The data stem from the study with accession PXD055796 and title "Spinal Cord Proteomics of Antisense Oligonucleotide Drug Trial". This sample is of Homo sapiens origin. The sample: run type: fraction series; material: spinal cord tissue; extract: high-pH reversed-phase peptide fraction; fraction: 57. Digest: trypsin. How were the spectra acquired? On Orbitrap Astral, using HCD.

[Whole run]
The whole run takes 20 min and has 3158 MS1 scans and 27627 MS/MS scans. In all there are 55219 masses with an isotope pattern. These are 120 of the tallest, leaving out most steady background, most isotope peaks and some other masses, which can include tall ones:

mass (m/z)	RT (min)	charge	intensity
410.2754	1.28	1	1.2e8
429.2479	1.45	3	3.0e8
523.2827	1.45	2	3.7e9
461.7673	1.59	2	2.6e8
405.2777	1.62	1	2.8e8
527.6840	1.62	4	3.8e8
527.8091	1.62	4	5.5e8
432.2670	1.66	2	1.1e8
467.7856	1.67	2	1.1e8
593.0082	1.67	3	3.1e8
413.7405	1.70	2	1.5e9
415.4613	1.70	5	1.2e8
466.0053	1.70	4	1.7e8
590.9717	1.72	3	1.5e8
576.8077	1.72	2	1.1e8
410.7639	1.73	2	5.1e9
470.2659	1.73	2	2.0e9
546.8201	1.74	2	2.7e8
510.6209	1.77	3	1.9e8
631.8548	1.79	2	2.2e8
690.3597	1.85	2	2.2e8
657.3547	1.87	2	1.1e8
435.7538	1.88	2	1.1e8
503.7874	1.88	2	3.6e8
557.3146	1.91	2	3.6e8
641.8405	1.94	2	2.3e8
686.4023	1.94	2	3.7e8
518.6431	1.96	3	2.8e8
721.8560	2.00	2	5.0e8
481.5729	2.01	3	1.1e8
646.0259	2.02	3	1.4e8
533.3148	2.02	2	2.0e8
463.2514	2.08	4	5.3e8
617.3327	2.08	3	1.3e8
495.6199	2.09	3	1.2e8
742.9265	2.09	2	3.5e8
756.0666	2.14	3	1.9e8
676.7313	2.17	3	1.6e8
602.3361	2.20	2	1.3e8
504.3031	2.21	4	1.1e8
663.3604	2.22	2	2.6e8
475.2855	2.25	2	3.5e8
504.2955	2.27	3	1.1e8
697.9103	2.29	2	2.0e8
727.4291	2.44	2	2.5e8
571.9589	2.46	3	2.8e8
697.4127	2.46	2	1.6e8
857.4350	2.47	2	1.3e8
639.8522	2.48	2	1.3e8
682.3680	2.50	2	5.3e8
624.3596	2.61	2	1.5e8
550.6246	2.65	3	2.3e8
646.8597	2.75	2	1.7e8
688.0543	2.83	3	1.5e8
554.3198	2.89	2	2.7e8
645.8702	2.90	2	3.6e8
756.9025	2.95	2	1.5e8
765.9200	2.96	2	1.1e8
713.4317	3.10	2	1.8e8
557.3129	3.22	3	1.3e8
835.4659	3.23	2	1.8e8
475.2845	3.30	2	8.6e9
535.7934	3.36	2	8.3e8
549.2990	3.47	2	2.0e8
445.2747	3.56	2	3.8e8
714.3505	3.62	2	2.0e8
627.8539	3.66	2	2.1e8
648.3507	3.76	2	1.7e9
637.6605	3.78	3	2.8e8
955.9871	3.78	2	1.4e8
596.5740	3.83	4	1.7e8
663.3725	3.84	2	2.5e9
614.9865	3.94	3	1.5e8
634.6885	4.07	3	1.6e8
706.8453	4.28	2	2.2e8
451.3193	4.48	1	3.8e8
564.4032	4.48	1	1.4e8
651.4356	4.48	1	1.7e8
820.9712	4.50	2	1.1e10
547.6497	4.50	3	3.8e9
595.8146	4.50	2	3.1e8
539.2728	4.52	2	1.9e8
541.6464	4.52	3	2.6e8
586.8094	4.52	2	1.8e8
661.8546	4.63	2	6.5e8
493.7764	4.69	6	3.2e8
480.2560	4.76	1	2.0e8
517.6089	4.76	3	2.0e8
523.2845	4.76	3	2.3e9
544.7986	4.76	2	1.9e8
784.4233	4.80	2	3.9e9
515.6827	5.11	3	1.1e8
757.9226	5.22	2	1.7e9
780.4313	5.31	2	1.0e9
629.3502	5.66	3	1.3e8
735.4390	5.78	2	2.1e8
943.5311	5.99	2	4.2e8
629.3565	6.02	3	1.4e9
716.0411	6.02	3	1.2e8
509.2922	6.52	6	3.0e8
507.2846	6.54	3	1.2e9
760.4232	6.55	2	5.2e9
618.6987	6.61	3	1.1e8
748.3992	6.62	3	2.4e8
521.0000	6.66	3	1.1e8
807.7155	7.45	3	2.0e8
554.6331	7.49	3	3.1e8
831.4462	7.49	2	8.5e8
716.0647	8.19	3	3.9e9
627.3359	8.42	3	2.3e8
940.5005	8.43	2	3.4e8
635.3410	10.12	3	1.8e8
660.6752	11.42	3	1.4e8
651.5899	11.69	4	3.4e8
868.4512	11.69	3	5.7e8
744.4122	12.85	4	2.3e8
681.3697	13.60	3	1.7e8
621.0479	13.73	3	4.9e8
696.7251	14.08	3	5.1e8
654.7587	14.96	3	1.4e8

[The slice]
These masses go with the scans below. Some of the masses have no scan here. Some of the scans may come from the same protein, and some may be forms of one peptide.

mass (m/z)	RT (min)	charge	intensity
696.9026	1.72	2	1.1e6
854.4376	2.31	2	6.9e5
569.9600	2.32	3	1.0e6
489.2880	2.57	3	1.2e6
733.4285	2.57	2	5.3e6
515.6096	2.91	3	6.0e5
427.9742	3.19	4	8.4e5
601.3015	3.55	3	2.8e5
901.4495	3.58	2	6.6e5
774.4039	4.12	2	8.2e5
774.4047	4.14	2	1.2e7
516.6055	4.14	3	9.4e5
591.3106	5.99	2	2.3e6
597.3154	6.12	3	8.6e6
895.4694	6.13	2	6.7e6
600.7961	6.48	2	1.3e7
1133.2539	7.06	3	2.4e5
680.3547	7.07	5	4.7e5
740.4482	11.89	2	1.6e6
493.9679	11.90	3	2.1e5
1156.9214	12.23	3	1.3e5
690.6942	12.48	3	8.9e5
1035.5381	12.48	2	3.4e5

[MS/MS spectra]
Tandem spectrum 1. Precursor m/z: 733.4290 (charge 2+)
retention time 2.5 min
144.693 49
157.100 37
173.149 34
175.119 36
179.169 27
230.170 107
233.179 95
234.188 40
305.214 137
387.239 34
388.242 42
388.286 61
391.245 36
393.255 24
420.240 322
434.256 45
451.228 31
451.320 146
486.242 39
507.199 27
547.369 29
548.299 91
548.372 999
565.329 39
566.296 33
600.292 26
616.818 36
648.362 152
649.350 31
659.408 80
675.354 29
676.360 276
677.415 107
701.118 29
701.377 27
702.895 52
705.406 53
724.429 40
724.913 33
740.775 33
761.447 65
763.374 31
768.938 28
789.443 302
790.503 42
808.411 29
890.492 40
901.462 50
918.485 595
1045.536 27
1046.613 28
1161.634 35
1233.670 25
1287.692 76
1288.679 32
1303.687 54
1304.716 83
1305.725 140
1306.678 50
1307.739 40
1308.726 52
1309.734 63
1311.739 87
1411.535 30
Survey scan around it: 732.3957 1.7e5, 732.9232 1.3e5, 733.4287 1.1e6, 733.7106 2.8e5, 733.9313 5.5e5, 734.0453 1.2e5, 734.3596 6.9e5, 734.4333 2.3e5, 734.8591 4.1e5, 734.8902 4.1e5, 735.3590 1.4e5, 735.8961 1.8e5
Ranked matches:
1) (+304.21)-DQQLEPK(+304.21) (prob. 0.99)
Labelled peaks:
m/z 305.214: whole tag
m/z 387.239: y4-NH3++
m/z 420.240: b1+
m/z 451.320: y1+
m/z 548.299: b2+
m/z 548.372: y2+
m/z 648.362: a3+
m/z 659.408: y3-H2O+
m/z 676.360: b3+
m/z 677.415: y3+
m/z 724.429: precursor-H2O++
m/z 724.913: precursor-NH3++
m/z 761.447: a4+
m/z 789.443: b4+
m/z 790.503: y4+
m/z 890.492: a5+
m/z 901.462: b5-NH3+
m/z 918.485: b5+
m/z 1046.613: y6+

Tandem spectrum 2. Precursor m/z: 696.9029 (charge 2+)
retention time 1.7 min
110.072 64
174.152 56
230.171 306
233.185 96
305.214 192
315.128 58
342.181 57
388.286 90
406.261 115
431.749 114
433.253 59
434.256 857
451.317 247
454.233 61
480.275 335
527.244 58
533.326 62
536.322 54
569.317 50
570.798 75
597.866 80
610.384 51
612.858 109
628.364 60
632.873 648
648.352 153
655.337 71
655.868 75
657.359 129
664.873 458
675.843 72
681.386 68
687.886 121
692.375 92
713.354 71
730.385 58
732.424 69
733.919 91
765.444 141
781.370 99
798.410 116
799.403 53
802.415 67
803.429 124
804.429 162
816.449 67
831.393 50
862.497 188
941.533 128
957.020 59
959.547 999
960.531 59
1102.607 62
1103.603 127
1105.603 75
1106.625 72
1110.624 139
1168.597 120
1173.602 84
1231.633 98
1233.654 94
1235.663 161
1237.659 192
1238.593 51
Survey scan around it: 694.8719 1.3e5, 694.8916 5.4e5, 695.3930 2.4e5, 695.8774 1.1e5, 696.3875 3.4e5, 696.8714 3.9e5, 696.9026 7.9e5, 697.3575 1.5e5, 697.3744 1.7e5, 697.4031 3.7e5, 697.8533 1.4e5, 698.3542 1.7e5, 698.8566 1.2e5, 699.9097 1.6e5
Ranked matches:
1) (+304.21)-EPPGQEK(+304.21) (prob. 0.80)
2) something else (prob. 0.20)
Labelled peaks:
m/z 305.214: whole tag
m/z 315.128: internal GQE
m/z 406.261: a1+
m/z 431.749: y5++
m/z 434.256: b1+
m/z 451.317: y1+
m/z 480.275: y6++
m/z 628.364: b3+
m/z 687.886: precursor-H2O++
m/z 765.444: y4+
m/z 862.497: y5+
m/z 941.533: y6-H2O+
m/z 959.547: y6+

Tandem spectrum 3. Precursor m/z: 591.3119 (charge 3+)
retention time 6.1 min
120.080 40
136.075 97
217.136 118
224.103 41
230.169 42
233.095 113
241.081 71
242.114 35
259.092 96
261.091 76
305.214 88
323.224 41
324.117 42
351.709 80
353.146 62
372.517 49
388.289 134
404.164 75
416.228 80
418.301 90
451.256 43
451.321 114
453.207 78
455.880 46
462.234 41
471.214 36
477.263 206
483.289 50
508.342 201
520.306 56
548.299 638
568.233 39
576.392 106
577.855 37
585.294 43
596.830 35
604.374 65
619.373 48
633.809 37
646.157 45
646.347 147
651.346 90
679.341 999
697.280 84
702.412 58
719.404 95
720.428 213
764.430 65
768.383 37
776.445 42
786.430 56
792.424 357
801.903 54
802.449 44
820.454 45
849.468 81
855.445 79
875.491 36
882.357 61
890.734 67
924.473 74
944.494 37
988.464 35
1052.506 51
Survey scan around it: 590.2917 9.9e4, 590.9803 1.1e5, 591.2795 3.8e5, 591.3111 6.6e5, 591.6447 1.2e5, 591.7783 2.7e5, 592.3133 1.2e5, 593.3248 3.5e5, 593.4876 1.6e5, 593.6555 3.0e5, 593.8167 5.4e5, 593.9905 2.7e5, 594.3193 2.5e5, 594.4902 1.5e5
Ranked matches:
1) (+304.21)-GDAMIMEET(-18.01)GK(+304.21) (prob. 0.60)
2) (+304.21)-GDAMIMEE(-18.01)TGK(+304.21) (prob. 0.25)
Labelled peaks for the first candidate:
m/z 233.095: internal ME-CO
m/z 241.081: internal EE-H2O
m/z 259.092: internal EE
m/z 261.091: internal ME
m/z 305.214: whole tag
m/z 351.709: y4-H2O++
m/z 416.228: y5-H2O++
m/z 451.321: y1+
m/z 477.263: b2+
m/z 508.342: y2+
m/z 520.306: a3+
m/z 548.299: b3+
m/z 651.346: a4+
m/z 679.341: b4+
m/z 702.412: y4-H2O+
m/z 720.428: y4+
m/z 764.430: a5+
m/z 792.424: b5+
m/z 849.468: y5+
m/z 1052.506: b7+

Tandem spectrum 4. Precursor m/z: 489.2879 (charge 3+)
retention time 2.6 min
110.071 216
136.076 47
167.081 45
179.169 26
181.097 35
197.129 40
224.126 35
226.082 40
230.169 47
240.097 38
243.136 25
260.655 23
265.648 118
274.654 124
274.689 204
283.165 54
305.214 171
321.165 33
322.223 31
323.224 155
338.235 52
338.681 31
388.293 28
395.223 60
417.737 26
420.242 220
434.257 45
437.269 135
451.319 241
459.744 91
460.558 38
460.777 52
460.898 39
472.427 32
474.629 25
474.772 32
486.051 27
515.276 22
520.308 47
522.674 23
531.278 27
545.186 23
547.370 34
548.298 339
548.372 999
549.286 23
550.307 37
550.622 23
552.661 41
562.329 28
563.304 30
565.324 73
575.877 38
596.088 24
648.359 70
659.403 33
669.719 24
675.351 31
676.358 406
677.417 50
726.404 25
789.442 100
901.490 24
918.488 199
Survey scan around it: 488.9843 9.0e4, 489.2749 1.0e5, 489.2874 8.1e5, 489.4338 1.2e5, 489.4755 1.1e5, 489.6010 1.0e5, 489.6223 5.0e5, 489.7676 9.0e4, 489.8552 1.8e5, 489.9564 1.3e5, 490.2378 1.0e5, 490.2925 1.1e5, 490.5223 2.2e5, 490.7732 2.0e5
Same neutral mass as scan 1, at another charge and at about the same time. Recurring here: that scan's b1+, b2+, b3+, b4+, b5+, y1+, y2+ and y3+.
Ranked matches:
1) (+304.21)-DQQLEPK(+304.21) (prob. 0.99)
Labelled peaks:
m/z 243.136: internal LE
m/z 274.689: y2++
m/z 305.214: whole tag
m/z 420.242: b1+
m/z 451.319: y1+
m/z 520.308: a2+
m/z 531.278: b2-NH3+
m/z 548.298: b2+
m/z 548.372: y2+
m/z 648.359: a3+
m/z 659.403: y3-H2O+
m/z 676.358: b3+
m/z 677.417: y3+
m/z 789.442: b4+
m/z 918.488: b5+

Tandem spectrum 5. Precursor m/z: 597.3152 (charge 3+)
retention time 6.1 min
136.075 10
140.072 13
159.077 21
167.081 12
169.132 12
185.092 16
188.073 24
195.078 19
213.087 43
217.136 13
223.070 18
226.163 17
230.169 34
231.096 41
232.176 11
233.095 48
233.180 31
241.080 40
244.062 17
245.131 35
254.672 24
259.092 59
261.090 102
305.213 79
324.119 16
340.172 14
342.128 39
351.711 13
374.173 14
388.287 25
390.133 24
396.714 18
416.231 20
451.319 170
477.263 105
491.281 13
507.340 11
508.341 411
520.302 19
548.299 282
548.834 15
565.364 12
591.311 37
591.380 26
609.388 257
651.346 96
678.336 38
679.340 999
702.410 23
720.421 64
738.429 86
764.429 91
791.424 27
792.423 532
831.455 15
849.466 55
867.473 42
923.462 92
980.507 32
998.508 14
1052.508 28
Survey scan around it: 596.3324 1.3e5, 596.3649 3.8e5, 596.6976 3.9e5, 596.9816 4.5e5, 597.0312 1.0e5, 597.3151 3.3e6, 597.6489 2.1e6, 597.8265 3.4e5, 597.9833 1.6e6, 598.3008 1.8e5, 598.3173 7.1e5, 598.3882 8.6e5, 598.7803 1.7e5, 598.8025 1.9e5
Ranked matches:
1) (+304.21)-GDAMIMEETGK(+304.21) (prob. 0.99)
Labelled peaks:
m/z 159.077: internal TG
m/z 213.087: internal ET-H2O
m/z 217.136: internal MI-CO
m/z 226.163: y1++
m/z 231.096: internal ET
m/z 233.095: internal ME-CO
m/z 241.080: internal EE-H2O
m/z 245.131: internal MI
m/z 254.672: y2++
m/z 259.092: internal EE
m/z 261.090: internal ME
m/z 305.213: whole tag
m/z 374.173: internal IME
m/z 390.133: internal MEE
m/z 451.319: y1+
m/z 477.263: b2+
m/z 508.341: y2+
m/z 520.302: a3+
m/z 548.299: b3+
m/z 591.311: precursor-H2O+++
m/z 591.380: y3-H2O+
m/z 609.388: y3+
m/z 651.346: a4+
m/z 679.340: b4+
m/z 720.421: y4-H2O+
m/z 738.429: y4+
m/z 764.429: a5+
m/z 792.423: b5+
m/z 849.466: y5-H2O+
m/z 867.473: y5+
m/z 923.462: b6+
m/z 980.507: y6-H2O+
m/z 998.508: y6+
m/z 1052.508: b7+

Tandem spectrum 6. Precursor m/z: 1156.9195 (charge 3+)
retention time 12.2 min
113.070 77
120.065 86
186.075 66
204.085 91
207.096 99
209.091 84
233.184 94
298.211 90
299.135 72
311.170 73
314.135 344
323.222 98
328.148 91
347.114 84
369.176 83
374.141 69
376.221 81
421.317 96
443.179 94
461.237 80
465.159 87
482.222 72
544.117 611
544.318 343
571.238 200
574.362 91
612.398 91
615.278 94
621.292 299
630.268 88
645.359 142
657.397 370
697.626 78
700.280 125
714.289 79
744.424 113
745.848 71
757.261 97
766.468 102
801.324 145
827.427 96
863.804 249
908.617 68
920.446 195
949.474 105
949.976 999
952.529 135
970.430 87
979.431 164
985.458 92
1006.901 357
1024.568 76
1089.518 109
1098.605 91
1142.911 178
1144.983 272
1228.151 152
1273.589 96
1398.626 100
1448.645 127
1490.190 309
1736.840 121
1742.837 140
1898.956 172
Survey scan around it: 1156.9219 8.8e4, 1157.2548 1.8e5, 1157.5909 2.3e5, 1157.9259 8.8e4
Ranked matches:
1) SPEEGAETPVYLALLPPDAEGPHGQFVSEK(+304.21) (prob. 0.90)
Labelled peaks:
m/z 298.211: internal LAL
m/z 314.135: b3+
m/z 328.148: internal ETP
m/z 376.221: internal VYL
m/z 443.179: b4+
m/z 461.237: internal TPVY
m/z 571.238: b6+
m/z 657.397: internal PVYLAL
m/z 700.280: b7+
m/z 766.468: y4+
m/z 801.324: b8+
m/z 949.976: y15++
m/z 979.431: b10-H2O+
m/z 1024.568: y6-NH3+
m/z 1098.605: y7+
m/z 1228.151: y20-NH3++
m/z 1273.589: b12+
m/z 1898.956: y15+

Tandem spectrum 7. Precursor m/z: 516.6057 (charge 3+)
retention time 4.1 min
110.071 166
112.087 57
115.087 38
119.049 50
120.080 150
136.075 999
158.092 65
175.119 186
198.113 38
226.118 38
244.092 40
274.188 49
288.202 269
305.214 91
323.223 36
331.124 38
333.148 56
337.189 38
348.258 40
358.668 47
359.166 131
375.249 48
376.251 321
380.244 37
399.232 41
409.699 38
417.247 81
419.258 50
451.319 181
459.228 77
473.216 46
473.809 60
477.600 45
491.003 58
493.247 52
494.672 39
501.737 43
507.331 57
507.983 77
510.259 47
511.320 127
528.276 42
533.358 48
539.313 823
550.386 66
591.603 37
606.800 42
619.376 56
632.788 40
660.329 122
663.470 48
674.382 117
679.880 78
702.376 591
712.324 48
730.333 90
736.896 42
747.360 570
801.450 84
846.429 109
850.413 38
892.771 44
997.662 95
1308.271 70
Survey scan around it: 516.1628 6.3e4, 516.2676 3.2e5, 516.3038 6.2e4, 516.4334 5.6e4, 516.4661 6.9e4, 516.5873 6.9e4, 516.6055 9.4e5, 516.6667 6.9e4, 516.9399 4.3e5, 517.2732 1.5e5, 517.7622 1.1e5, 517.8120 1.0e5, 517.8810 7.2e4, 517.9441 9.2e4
Ranked matches:
1) (+304.21)-AYYVSNEELR (prob. 0.99)
Labelled peaks:
m/z 112.087: R-NH3 immonium
m/z 136.075: Y immonium
m/z 158.092: y1-NH3+
m/z 175.119: y1+
m/z 244.092: internal NE
m/z 288.202: y2+
m/z 305.214: whole tag
m/z 331.124: internal SNE
m/z 348.258: a1+
m/z 376.251: b1+
m/z 399.232: y3-H2O+
m/z 417.247: y3+
m/z 511.320: a2+
m/z 528.276: y4-H2O+
m/z 539.313: b2+
m/z 660.329: y5+
m/z 674.382: a3+
m/z 702.376: b3+
m/z 730.333: y6-NH3+
m/z 747.360: y6+
m/z 801.450: b4+
m/z 846.429: y7+

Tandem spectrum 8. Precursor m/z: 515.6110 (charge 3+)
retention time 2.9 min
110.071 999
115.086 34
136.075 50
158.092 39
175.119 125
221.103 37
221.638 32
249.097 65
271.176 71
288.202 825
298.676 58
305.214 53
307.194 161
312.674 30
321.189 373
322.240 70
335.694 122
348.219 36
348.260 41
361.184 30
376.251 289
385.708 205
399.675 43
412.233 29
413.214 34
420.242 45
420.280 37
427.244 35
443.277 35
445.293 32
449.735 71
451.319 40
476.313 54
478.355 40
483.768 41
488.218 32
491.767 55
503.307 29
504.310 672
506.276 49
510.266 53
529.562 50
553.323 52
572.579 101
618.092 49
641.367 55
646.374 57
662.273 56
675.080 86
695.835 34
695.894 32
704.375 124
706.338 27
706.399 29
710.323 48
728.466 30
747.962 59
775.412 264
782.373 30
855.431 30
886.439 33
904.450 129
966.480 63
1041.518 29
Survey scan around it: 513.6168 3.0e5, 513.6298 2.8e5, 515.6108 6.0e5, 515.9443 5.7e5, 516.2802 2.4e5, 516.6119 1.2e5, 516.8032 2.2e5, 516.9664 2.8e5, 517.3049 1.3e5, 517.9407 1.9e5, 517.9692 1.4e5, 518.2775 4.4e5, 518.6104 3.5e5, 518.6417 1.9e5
Ranked matches:
1) (+304.21)-AQHEAGLMDLR (prob. 0.99)
Labelled peaks:
m/z 110.071: H immonium
m/z 158.092: y1-NH3+
m/z 175.119: y1+
m/z 271.176: y2-NH3+
m/z 288.202: y2+
m/z 305.214: whole tag
m/z 312.674: b3-NH3++
m/z 321.189: b3++
m/z 348.260: a1+
m/z 376.251: b1+
m/z 385.708: b4++
m/z 449.735: b6++
m/z 476.313: a2+
m/z 504.310: b2+
m/z 506.276: b7++
m/z 641.367: b3+
m/z 704.375: y6+
m/z 775.412: y7+
m/z 886.439: y8-H2O+
m/z 904.450: y8+
m/z 1041.518: y9+

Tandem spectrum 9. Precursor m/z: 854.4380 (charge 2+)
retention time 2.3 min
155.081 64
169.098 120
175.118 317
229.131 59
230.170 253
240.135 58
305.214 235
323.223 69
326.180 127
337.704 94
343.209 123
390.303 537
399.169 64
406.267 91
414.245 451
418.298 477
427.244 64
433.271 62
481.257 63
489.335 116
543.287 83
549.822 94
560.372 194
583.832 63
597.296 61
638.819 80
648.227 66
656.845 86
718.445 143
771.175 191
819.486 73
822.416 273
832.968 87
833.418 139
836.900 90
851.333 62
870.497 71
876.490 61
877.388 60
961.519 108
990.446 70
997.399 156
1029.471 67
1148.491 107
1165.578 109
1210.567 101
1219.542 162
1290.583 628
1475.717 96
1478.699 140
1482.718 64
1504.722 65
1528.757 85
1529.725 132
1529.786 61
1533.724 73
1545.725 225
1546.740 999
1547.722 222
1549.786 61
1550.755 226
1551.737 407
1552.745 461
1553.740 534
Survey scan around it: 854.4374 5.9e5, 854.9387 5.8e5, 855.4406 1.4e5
Ranked matches:
1) (+304.21)-IAASATC(+57.02)GEEAPAR (prob. 0.99)
Labelled peaks:
m/z 175.118: y1+
m/z 229.131: y2-NH3+
m/z 240.135: internal APA
m/z 305.214: whole tag
m/z 326.180: y3-NH3+
m/z 343.209: y3+
m/z 390.303: a1+
m/z 414.245: y4+
m/z 418.298: b1+
m/z 489.335: b2+
m/z 543.287: y5+
m/z 560.372: b3+
m/z 718.445: b5+
m/z 819.486: b6+
m/z 961.519: b7-H2O+
m/z 990.446: y9+
m/z 1148.491: y11+
m/z 1165.578: b9+
m/z 1219.542: y12+
m/z 1290.583: y13+
m/z 1533.724: b13+

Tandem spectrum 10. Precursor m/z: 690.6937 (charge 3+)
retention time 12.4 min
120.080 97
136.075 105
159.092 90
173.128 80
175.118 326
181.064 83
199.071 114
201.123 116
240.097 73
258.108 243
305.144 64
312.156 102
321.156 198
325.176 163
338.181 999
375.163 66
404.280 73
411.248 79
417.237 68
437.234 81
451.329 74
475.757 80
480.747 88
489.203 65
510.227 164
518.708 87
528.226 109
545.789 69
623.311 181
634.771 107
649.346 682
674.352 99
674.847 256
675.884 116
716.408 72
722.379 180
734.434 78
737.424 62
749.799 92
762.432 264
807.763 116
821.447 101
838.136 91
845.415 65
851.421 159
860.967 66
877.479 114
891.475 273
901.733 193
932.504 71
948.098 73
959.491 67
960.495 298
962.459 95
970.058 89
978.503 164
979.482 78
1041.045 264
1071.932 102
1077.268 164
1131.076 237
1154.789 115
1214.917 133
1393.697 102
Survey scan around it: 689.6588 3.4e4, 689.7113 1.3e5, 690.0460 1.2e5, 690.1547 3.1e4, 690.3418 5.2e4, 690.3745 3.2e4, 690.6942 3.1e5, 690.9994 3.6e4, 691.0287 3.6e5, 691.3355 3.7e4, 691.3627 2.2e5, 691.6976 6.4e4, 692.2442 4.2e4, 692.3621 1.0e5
Ranked matches:
1) (+304.21)-QSELESIQEVLGDYR (prob. 0.99)
Labelled peaks:
m/z 136.075: Y immonium
m/z 173.128: internal SI-CO
m/z 175.118: y1+
m/z 201.123: internal SI
m/z 240.097: internal QE-H2O
m/z 258.108: internal QE
m/z 312.156: y5++
m/z 321.156: y2-NH3+
m/z 338.181: y2+
m/z 510.227: y4+
m/z 623.311: y5+
m/z 649.346: b3+
m/z 722.379: y6+
m/z 734.434: a4+
m/z 762.432: b4+
m/z 851.421: y7+
m/z 891.475: b5+
m/z 960.495: b6-H2O+
m/z 962.459: y8-NH3+
m/z 978.503: b6+
m/z 979.482: y8+

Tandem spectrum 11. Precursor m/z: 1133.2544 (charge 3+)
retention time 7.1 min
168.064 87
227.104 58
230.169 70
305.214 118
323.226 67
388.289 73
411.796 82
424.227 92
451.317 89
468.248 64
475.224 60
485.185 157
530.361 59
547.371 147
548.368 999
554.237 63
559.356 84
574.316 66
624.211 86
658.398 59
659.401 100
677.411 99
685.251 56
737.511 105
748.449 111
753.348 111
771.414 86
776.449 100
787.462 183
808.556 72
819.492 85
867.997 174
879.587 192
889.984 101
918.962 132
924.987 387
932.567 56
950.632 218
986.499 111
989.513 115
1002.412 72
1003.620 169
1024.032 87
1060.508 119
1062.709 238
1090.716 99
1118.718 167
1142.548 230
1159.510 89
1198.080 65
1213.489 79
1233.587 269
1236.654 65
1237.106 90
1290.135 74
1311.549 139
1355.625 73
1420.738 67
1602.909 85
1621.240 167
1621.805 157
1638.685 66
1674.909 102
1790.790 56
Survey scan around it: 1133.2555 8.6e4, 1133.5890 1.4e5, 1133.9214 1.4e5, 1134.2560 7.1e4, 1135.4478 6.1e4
Ranked matches:
1) (+304.21)-K(+304.21)AAAPAPEEEMDEC(+57.02)EQALAAEPK(+304.21) (prob. 0.99)
Labelled peaks:
m/z 227.104: internal PE
m/z 305.214: whole tag
m/z 451.317: y1+
m/z 485.185: internal PEEE
m/z 530.361: y2-H2O+
m/z 548.368: y2+
m/z 659.401: y3-H2O+
m/z 677.411: y3+
m/z 737.511: b1+
m/z 748.449: y4+
m/z 808.556: b2+
m/z 819.492: y5+
m/z 879.587: b3+
m/z 924.987: b12++
m/z 932.567: y6+
m/z 950.632: b4+
m/z 989.513: b13++
m/z 1003.620: y7+
m/z 1060.508: b14-H2O++
m/z 1090.716: a6+
m/z 1118.718: b6+
m/z 1198.080: b16++
m/z 1233.587: b17++
m/z 1290.135: b18++
m/z 1420.738: y10+
m/z 1602.909: b10+

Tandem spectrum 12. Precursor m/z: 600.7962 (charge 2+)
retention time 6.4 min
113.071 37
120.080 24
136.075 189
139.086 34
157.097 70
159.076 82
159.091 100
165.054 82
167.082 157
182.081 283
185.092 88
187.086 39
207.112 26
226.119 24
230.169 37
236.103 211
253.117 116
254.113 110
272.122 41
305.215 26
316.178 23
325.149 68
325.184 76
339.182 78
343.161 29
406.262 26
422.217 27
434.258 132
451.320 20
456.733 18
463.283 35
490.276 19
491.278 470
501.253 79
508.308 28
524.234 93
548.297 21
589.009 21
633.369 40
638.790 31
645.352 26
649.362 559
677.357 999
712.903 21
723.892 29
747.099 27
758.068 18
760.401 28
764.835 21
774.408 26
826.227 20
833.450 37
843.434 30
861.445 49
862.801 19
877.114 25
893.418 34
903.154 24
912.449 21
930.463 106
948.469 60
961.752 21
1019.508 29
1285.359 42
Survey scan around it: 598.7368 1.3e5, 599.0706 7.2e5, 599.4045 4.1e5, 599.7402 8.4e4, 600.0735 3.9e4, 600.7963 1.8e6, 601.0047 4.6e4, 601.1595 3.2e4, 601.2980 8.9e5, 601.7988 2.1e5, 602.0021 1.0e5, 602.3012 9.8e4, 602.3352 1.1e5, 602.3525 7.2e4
Ranked matches:
1) (+304.21)-EGWPSSAY (prob. 0.99)
Labelled peaks:
m/z 136.075: Y immonium
m/z 157.097: internal PS-CO
m/z 159.076: internal SA
m/z 159.091: W immonium
m/z 167.082: internal PS-H2O
m/z 182.081: y1+
m/z 185.092: internal PS
m/z 253.117: y2+
m/z 254.113: internal PSS-H2O
m/z 272.122: internal PSS
m/z 305.215: whole tag
m/z 343.161: internal PSSA
m/z 406.262: a1+
m/z 434.258: b1+
m/z 463.283: a2+
m/z 491.278: b2+
m/z 524.234: y5+
m/z 649.362: a3+
m/z 677.357: b3+
m/z 774.408: b4+
m/z 833.450: a5+
m/z 843.434: b5-H2O+
m/z 861.445: b5+
m/z 930.463: b6-H2O+
m/z 948.469: b6+
m/z 1019.508: b7+

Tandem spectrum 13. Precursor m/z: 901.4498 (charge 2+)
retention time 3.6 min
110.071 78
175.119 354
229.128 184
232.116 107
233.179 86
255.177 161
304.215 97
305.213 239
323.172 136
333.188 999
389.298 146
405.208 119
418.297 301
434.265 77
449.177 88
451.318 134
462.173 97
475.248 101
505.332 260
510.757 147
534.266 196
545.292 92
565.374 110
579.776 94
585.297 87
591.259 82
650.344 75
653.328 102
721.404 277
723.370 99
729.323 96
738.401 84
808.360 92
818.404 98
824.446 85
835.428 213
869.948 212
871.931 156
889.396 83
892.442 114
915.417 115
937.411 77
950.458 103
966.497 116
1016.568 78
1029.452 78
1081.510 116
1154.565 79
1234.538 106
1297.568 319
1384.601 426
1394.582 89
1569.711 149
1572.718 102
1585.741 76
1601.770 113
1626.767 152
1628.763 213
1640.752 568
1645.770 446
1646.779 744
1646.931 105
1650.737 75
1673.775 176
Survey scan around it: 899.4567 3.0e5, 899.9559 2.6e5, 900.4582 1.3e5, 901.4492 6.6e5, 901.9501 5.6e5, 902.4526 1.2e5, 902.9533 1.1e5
Ranked matches:
1) (+304.21)-LSSEMNTSTVN(+0.98)SAR (prob. 0.95)
Labelled peaks:
m/z 175.119: y1+
m/z 229.128: y2-NH3+
m/z 305.213: whole tag
m/z 333.188: y3+
m/z 418.297: b1+
m/z 505.332: b2+
m/z 721.404: b4+
m/z 818.404: y8-H2O+
m/z 892.442: precursor-H2O++
m/z 950.458: y9+
m/z 966.497: b6+
m/z 1081.510: y10+
m/z 1154.565: b8+
m/z 1297.568: y12+
m/z 1384.601: y13+

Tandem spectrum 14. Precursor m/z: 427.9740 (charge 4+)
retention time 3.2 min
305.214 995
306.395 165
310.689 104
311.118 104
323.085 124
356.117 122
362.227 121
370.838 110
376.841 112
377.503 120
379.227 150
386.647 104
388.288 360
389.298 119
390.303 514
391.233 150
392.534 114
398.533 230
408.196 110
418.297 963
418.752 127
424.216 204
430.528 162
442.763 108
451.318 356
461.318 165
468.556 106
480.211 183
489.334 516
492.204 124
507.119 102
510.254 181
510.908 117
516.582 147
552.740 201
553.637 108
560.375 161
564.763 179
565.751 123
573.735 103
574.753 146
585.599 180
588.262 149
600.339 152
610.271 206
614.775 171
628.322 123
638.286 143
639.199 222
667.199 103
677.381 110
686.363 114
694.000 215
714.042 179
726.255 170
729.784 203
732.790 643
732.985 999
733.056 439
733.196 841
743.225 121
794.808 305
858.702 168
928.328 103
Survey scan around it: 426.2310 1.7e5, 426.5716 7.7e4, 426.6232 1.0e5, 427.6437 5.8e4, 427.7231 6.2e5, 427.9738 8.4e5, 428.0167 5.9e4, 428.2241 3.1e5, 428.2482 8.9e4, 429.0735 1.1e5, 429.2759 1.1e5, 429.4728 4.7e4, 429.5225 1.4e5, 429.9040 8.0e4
Ranked matches: unidentified

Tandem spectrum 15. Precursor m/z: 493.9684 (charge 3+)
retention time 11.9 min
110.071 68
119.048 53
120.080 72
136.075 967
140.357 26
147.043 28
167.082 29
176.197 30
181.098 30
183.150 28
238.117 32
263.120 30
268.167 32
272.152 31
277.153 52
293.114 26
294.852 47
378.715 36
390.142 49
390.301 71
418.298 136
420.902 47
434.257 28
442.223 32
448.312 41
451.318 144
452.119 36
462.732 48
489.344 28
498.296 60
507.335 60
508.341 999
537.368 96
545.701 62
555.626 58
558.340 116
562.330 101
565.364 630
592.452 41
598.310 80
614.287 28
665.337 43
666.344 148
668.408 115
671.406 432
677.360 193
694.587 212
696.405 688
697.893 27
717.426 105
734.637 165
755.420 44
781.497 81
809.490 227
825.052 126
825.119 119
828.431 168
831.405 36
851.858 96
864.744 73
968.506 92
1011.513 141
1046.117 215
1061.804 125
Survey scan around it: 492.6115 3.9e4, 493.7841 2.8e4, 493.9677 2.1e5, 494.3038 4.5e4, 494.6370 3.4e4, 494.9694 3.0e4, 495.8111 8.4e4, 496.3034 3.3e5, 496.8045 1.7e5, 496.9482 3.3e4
Ranked matches:
1) (+304.21)-LFMIYGK(+304.21) (prob. 0.98)
Labelled peaks:
m/z 120.080: F immonium
m/z 136.075: Y immonium
m/z 277.153: internal IY
m/z 390.301: a1+
m/z 418.298: b1+
m/z 451.318: y1+
m/z 508.341: y2+
m/z 537.368: a2+
m/z 565.364: b2+
m/z 668.408: a3+
m/z 671.406: y3+
m/z 696.405: b3+
m/z 781.497: a4+
m/z 809.490: b4+

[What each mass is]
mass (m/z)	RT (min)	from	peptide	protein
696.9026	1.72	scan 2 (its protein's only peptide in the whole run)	(+304.21)-EPPGQEK(+304.21) (uncertain)	SLC7A11, if the peptide is right (rests on one peptide)
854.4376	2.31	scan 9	(+304.21)-IAASATC(+57.02)GEEAPAR	LAMA5
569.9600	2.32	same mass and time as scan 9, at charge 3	(+304.21)-IAASATC(+57.02)GEEAPAR	LAMA5
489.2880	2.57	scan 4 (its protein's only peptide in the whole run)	(+304.21)-DQQLEPK(+304.21)	SMAP1 (rests on one peptide)
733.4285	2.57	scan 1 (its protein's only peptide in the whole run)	(+304.21)-DQQLEPK(+304.21)	SMAP1 (rests on one peptide)
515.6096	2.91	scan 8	(+304.21)-AQHEAGLMDLR	LAMA5
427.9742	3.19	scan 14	unknown	-
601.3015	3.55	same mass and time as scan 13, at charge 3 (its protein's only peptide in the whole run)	(+304.21)-LSSEMNTSTVN(+0.98)SAR	LMNB1 (rests on one peptide)
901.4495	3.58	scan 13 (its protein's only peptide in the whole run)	(+304.21)-LSSEMNTSTVN(+0.98)SAR	LMNB1 (rests on one peptide)
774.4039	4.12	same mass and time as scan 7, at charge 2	(+304.21)-AYYVSNEELR	EEF1G
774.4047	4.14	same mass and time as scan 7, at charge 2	(+304.21)-AYYVSNEELR	EEF1G
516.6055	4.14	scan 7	(+304.21)-AYYVSNEELR	EEF1G
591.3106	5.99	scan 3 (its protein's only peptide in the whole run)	(+304.21)-GDAMIMEET(-18.01)GK(+304.21) (site uncertain)	PA2G4 (rests on one peptide)
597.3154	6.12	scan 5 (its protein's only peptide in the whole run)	(+304.21)-GDAMIMEETGK(+304.21)	PA2G4 (rests on one peptide)
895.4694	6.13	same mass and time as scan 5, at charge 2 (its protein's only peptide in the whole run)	(+304.21)-GDAMIMEETGK(+304.21)	PA2G4 (rests on one peptide)
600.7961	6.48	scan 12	(+304.21)-EGWPSSAY	CBR1
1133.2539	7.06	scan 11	(+304.21)-K(+304.21)AAAPAPEEEMDEC(+57.02)EQALAAEPK(+304.21)	EEF1G
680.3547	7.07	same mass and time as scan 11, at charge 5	(+304.21)-K(+304.21)AAAPAPEEEMDEC(+57.02)EQALAAEPK(+304.21)	EEF1G
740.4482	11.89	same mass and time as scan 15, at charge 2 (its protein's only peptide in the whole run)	(+304.21)-LFMIYGK(+304.21)	OSBPL2 (rests on one peptide)
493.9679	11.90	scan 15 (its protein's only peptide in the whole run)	(+304.21)-LFMIYGK(+304.21)	OSBPL2 (rests on one peptide)
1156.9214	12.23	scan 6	SPEEGAETPVYLALLPPDAEGPHGQFVSEK(+304.21)	CBR1
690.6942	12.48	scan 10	(+304.21)-QSELESIQEVLGDYR	MACF1
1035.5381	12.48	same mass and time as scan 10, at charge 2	(+304.21)-QSELESIQEVLGDYR	MACF1

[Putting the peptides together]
- Scans 6 and 12: 2 peptides of Carbonyl reductase [NADPH] 1 (CBR1, P16152). These scans cover residues 187-194 and 243-272 of its 277 residues.
- Scans 7 and 11: 2 peptides of Elongation factor 1-gamma (EEF1G, P26641). These scans cover residues 76-85 and 253-275 of its 437 residues.
- Scans 8 and 9: 2 peptides of Laminin subunit alpha-5 (LAMA5, O15230). These scans cover residues 58-71 and 2375-2385 of its 3695 residues.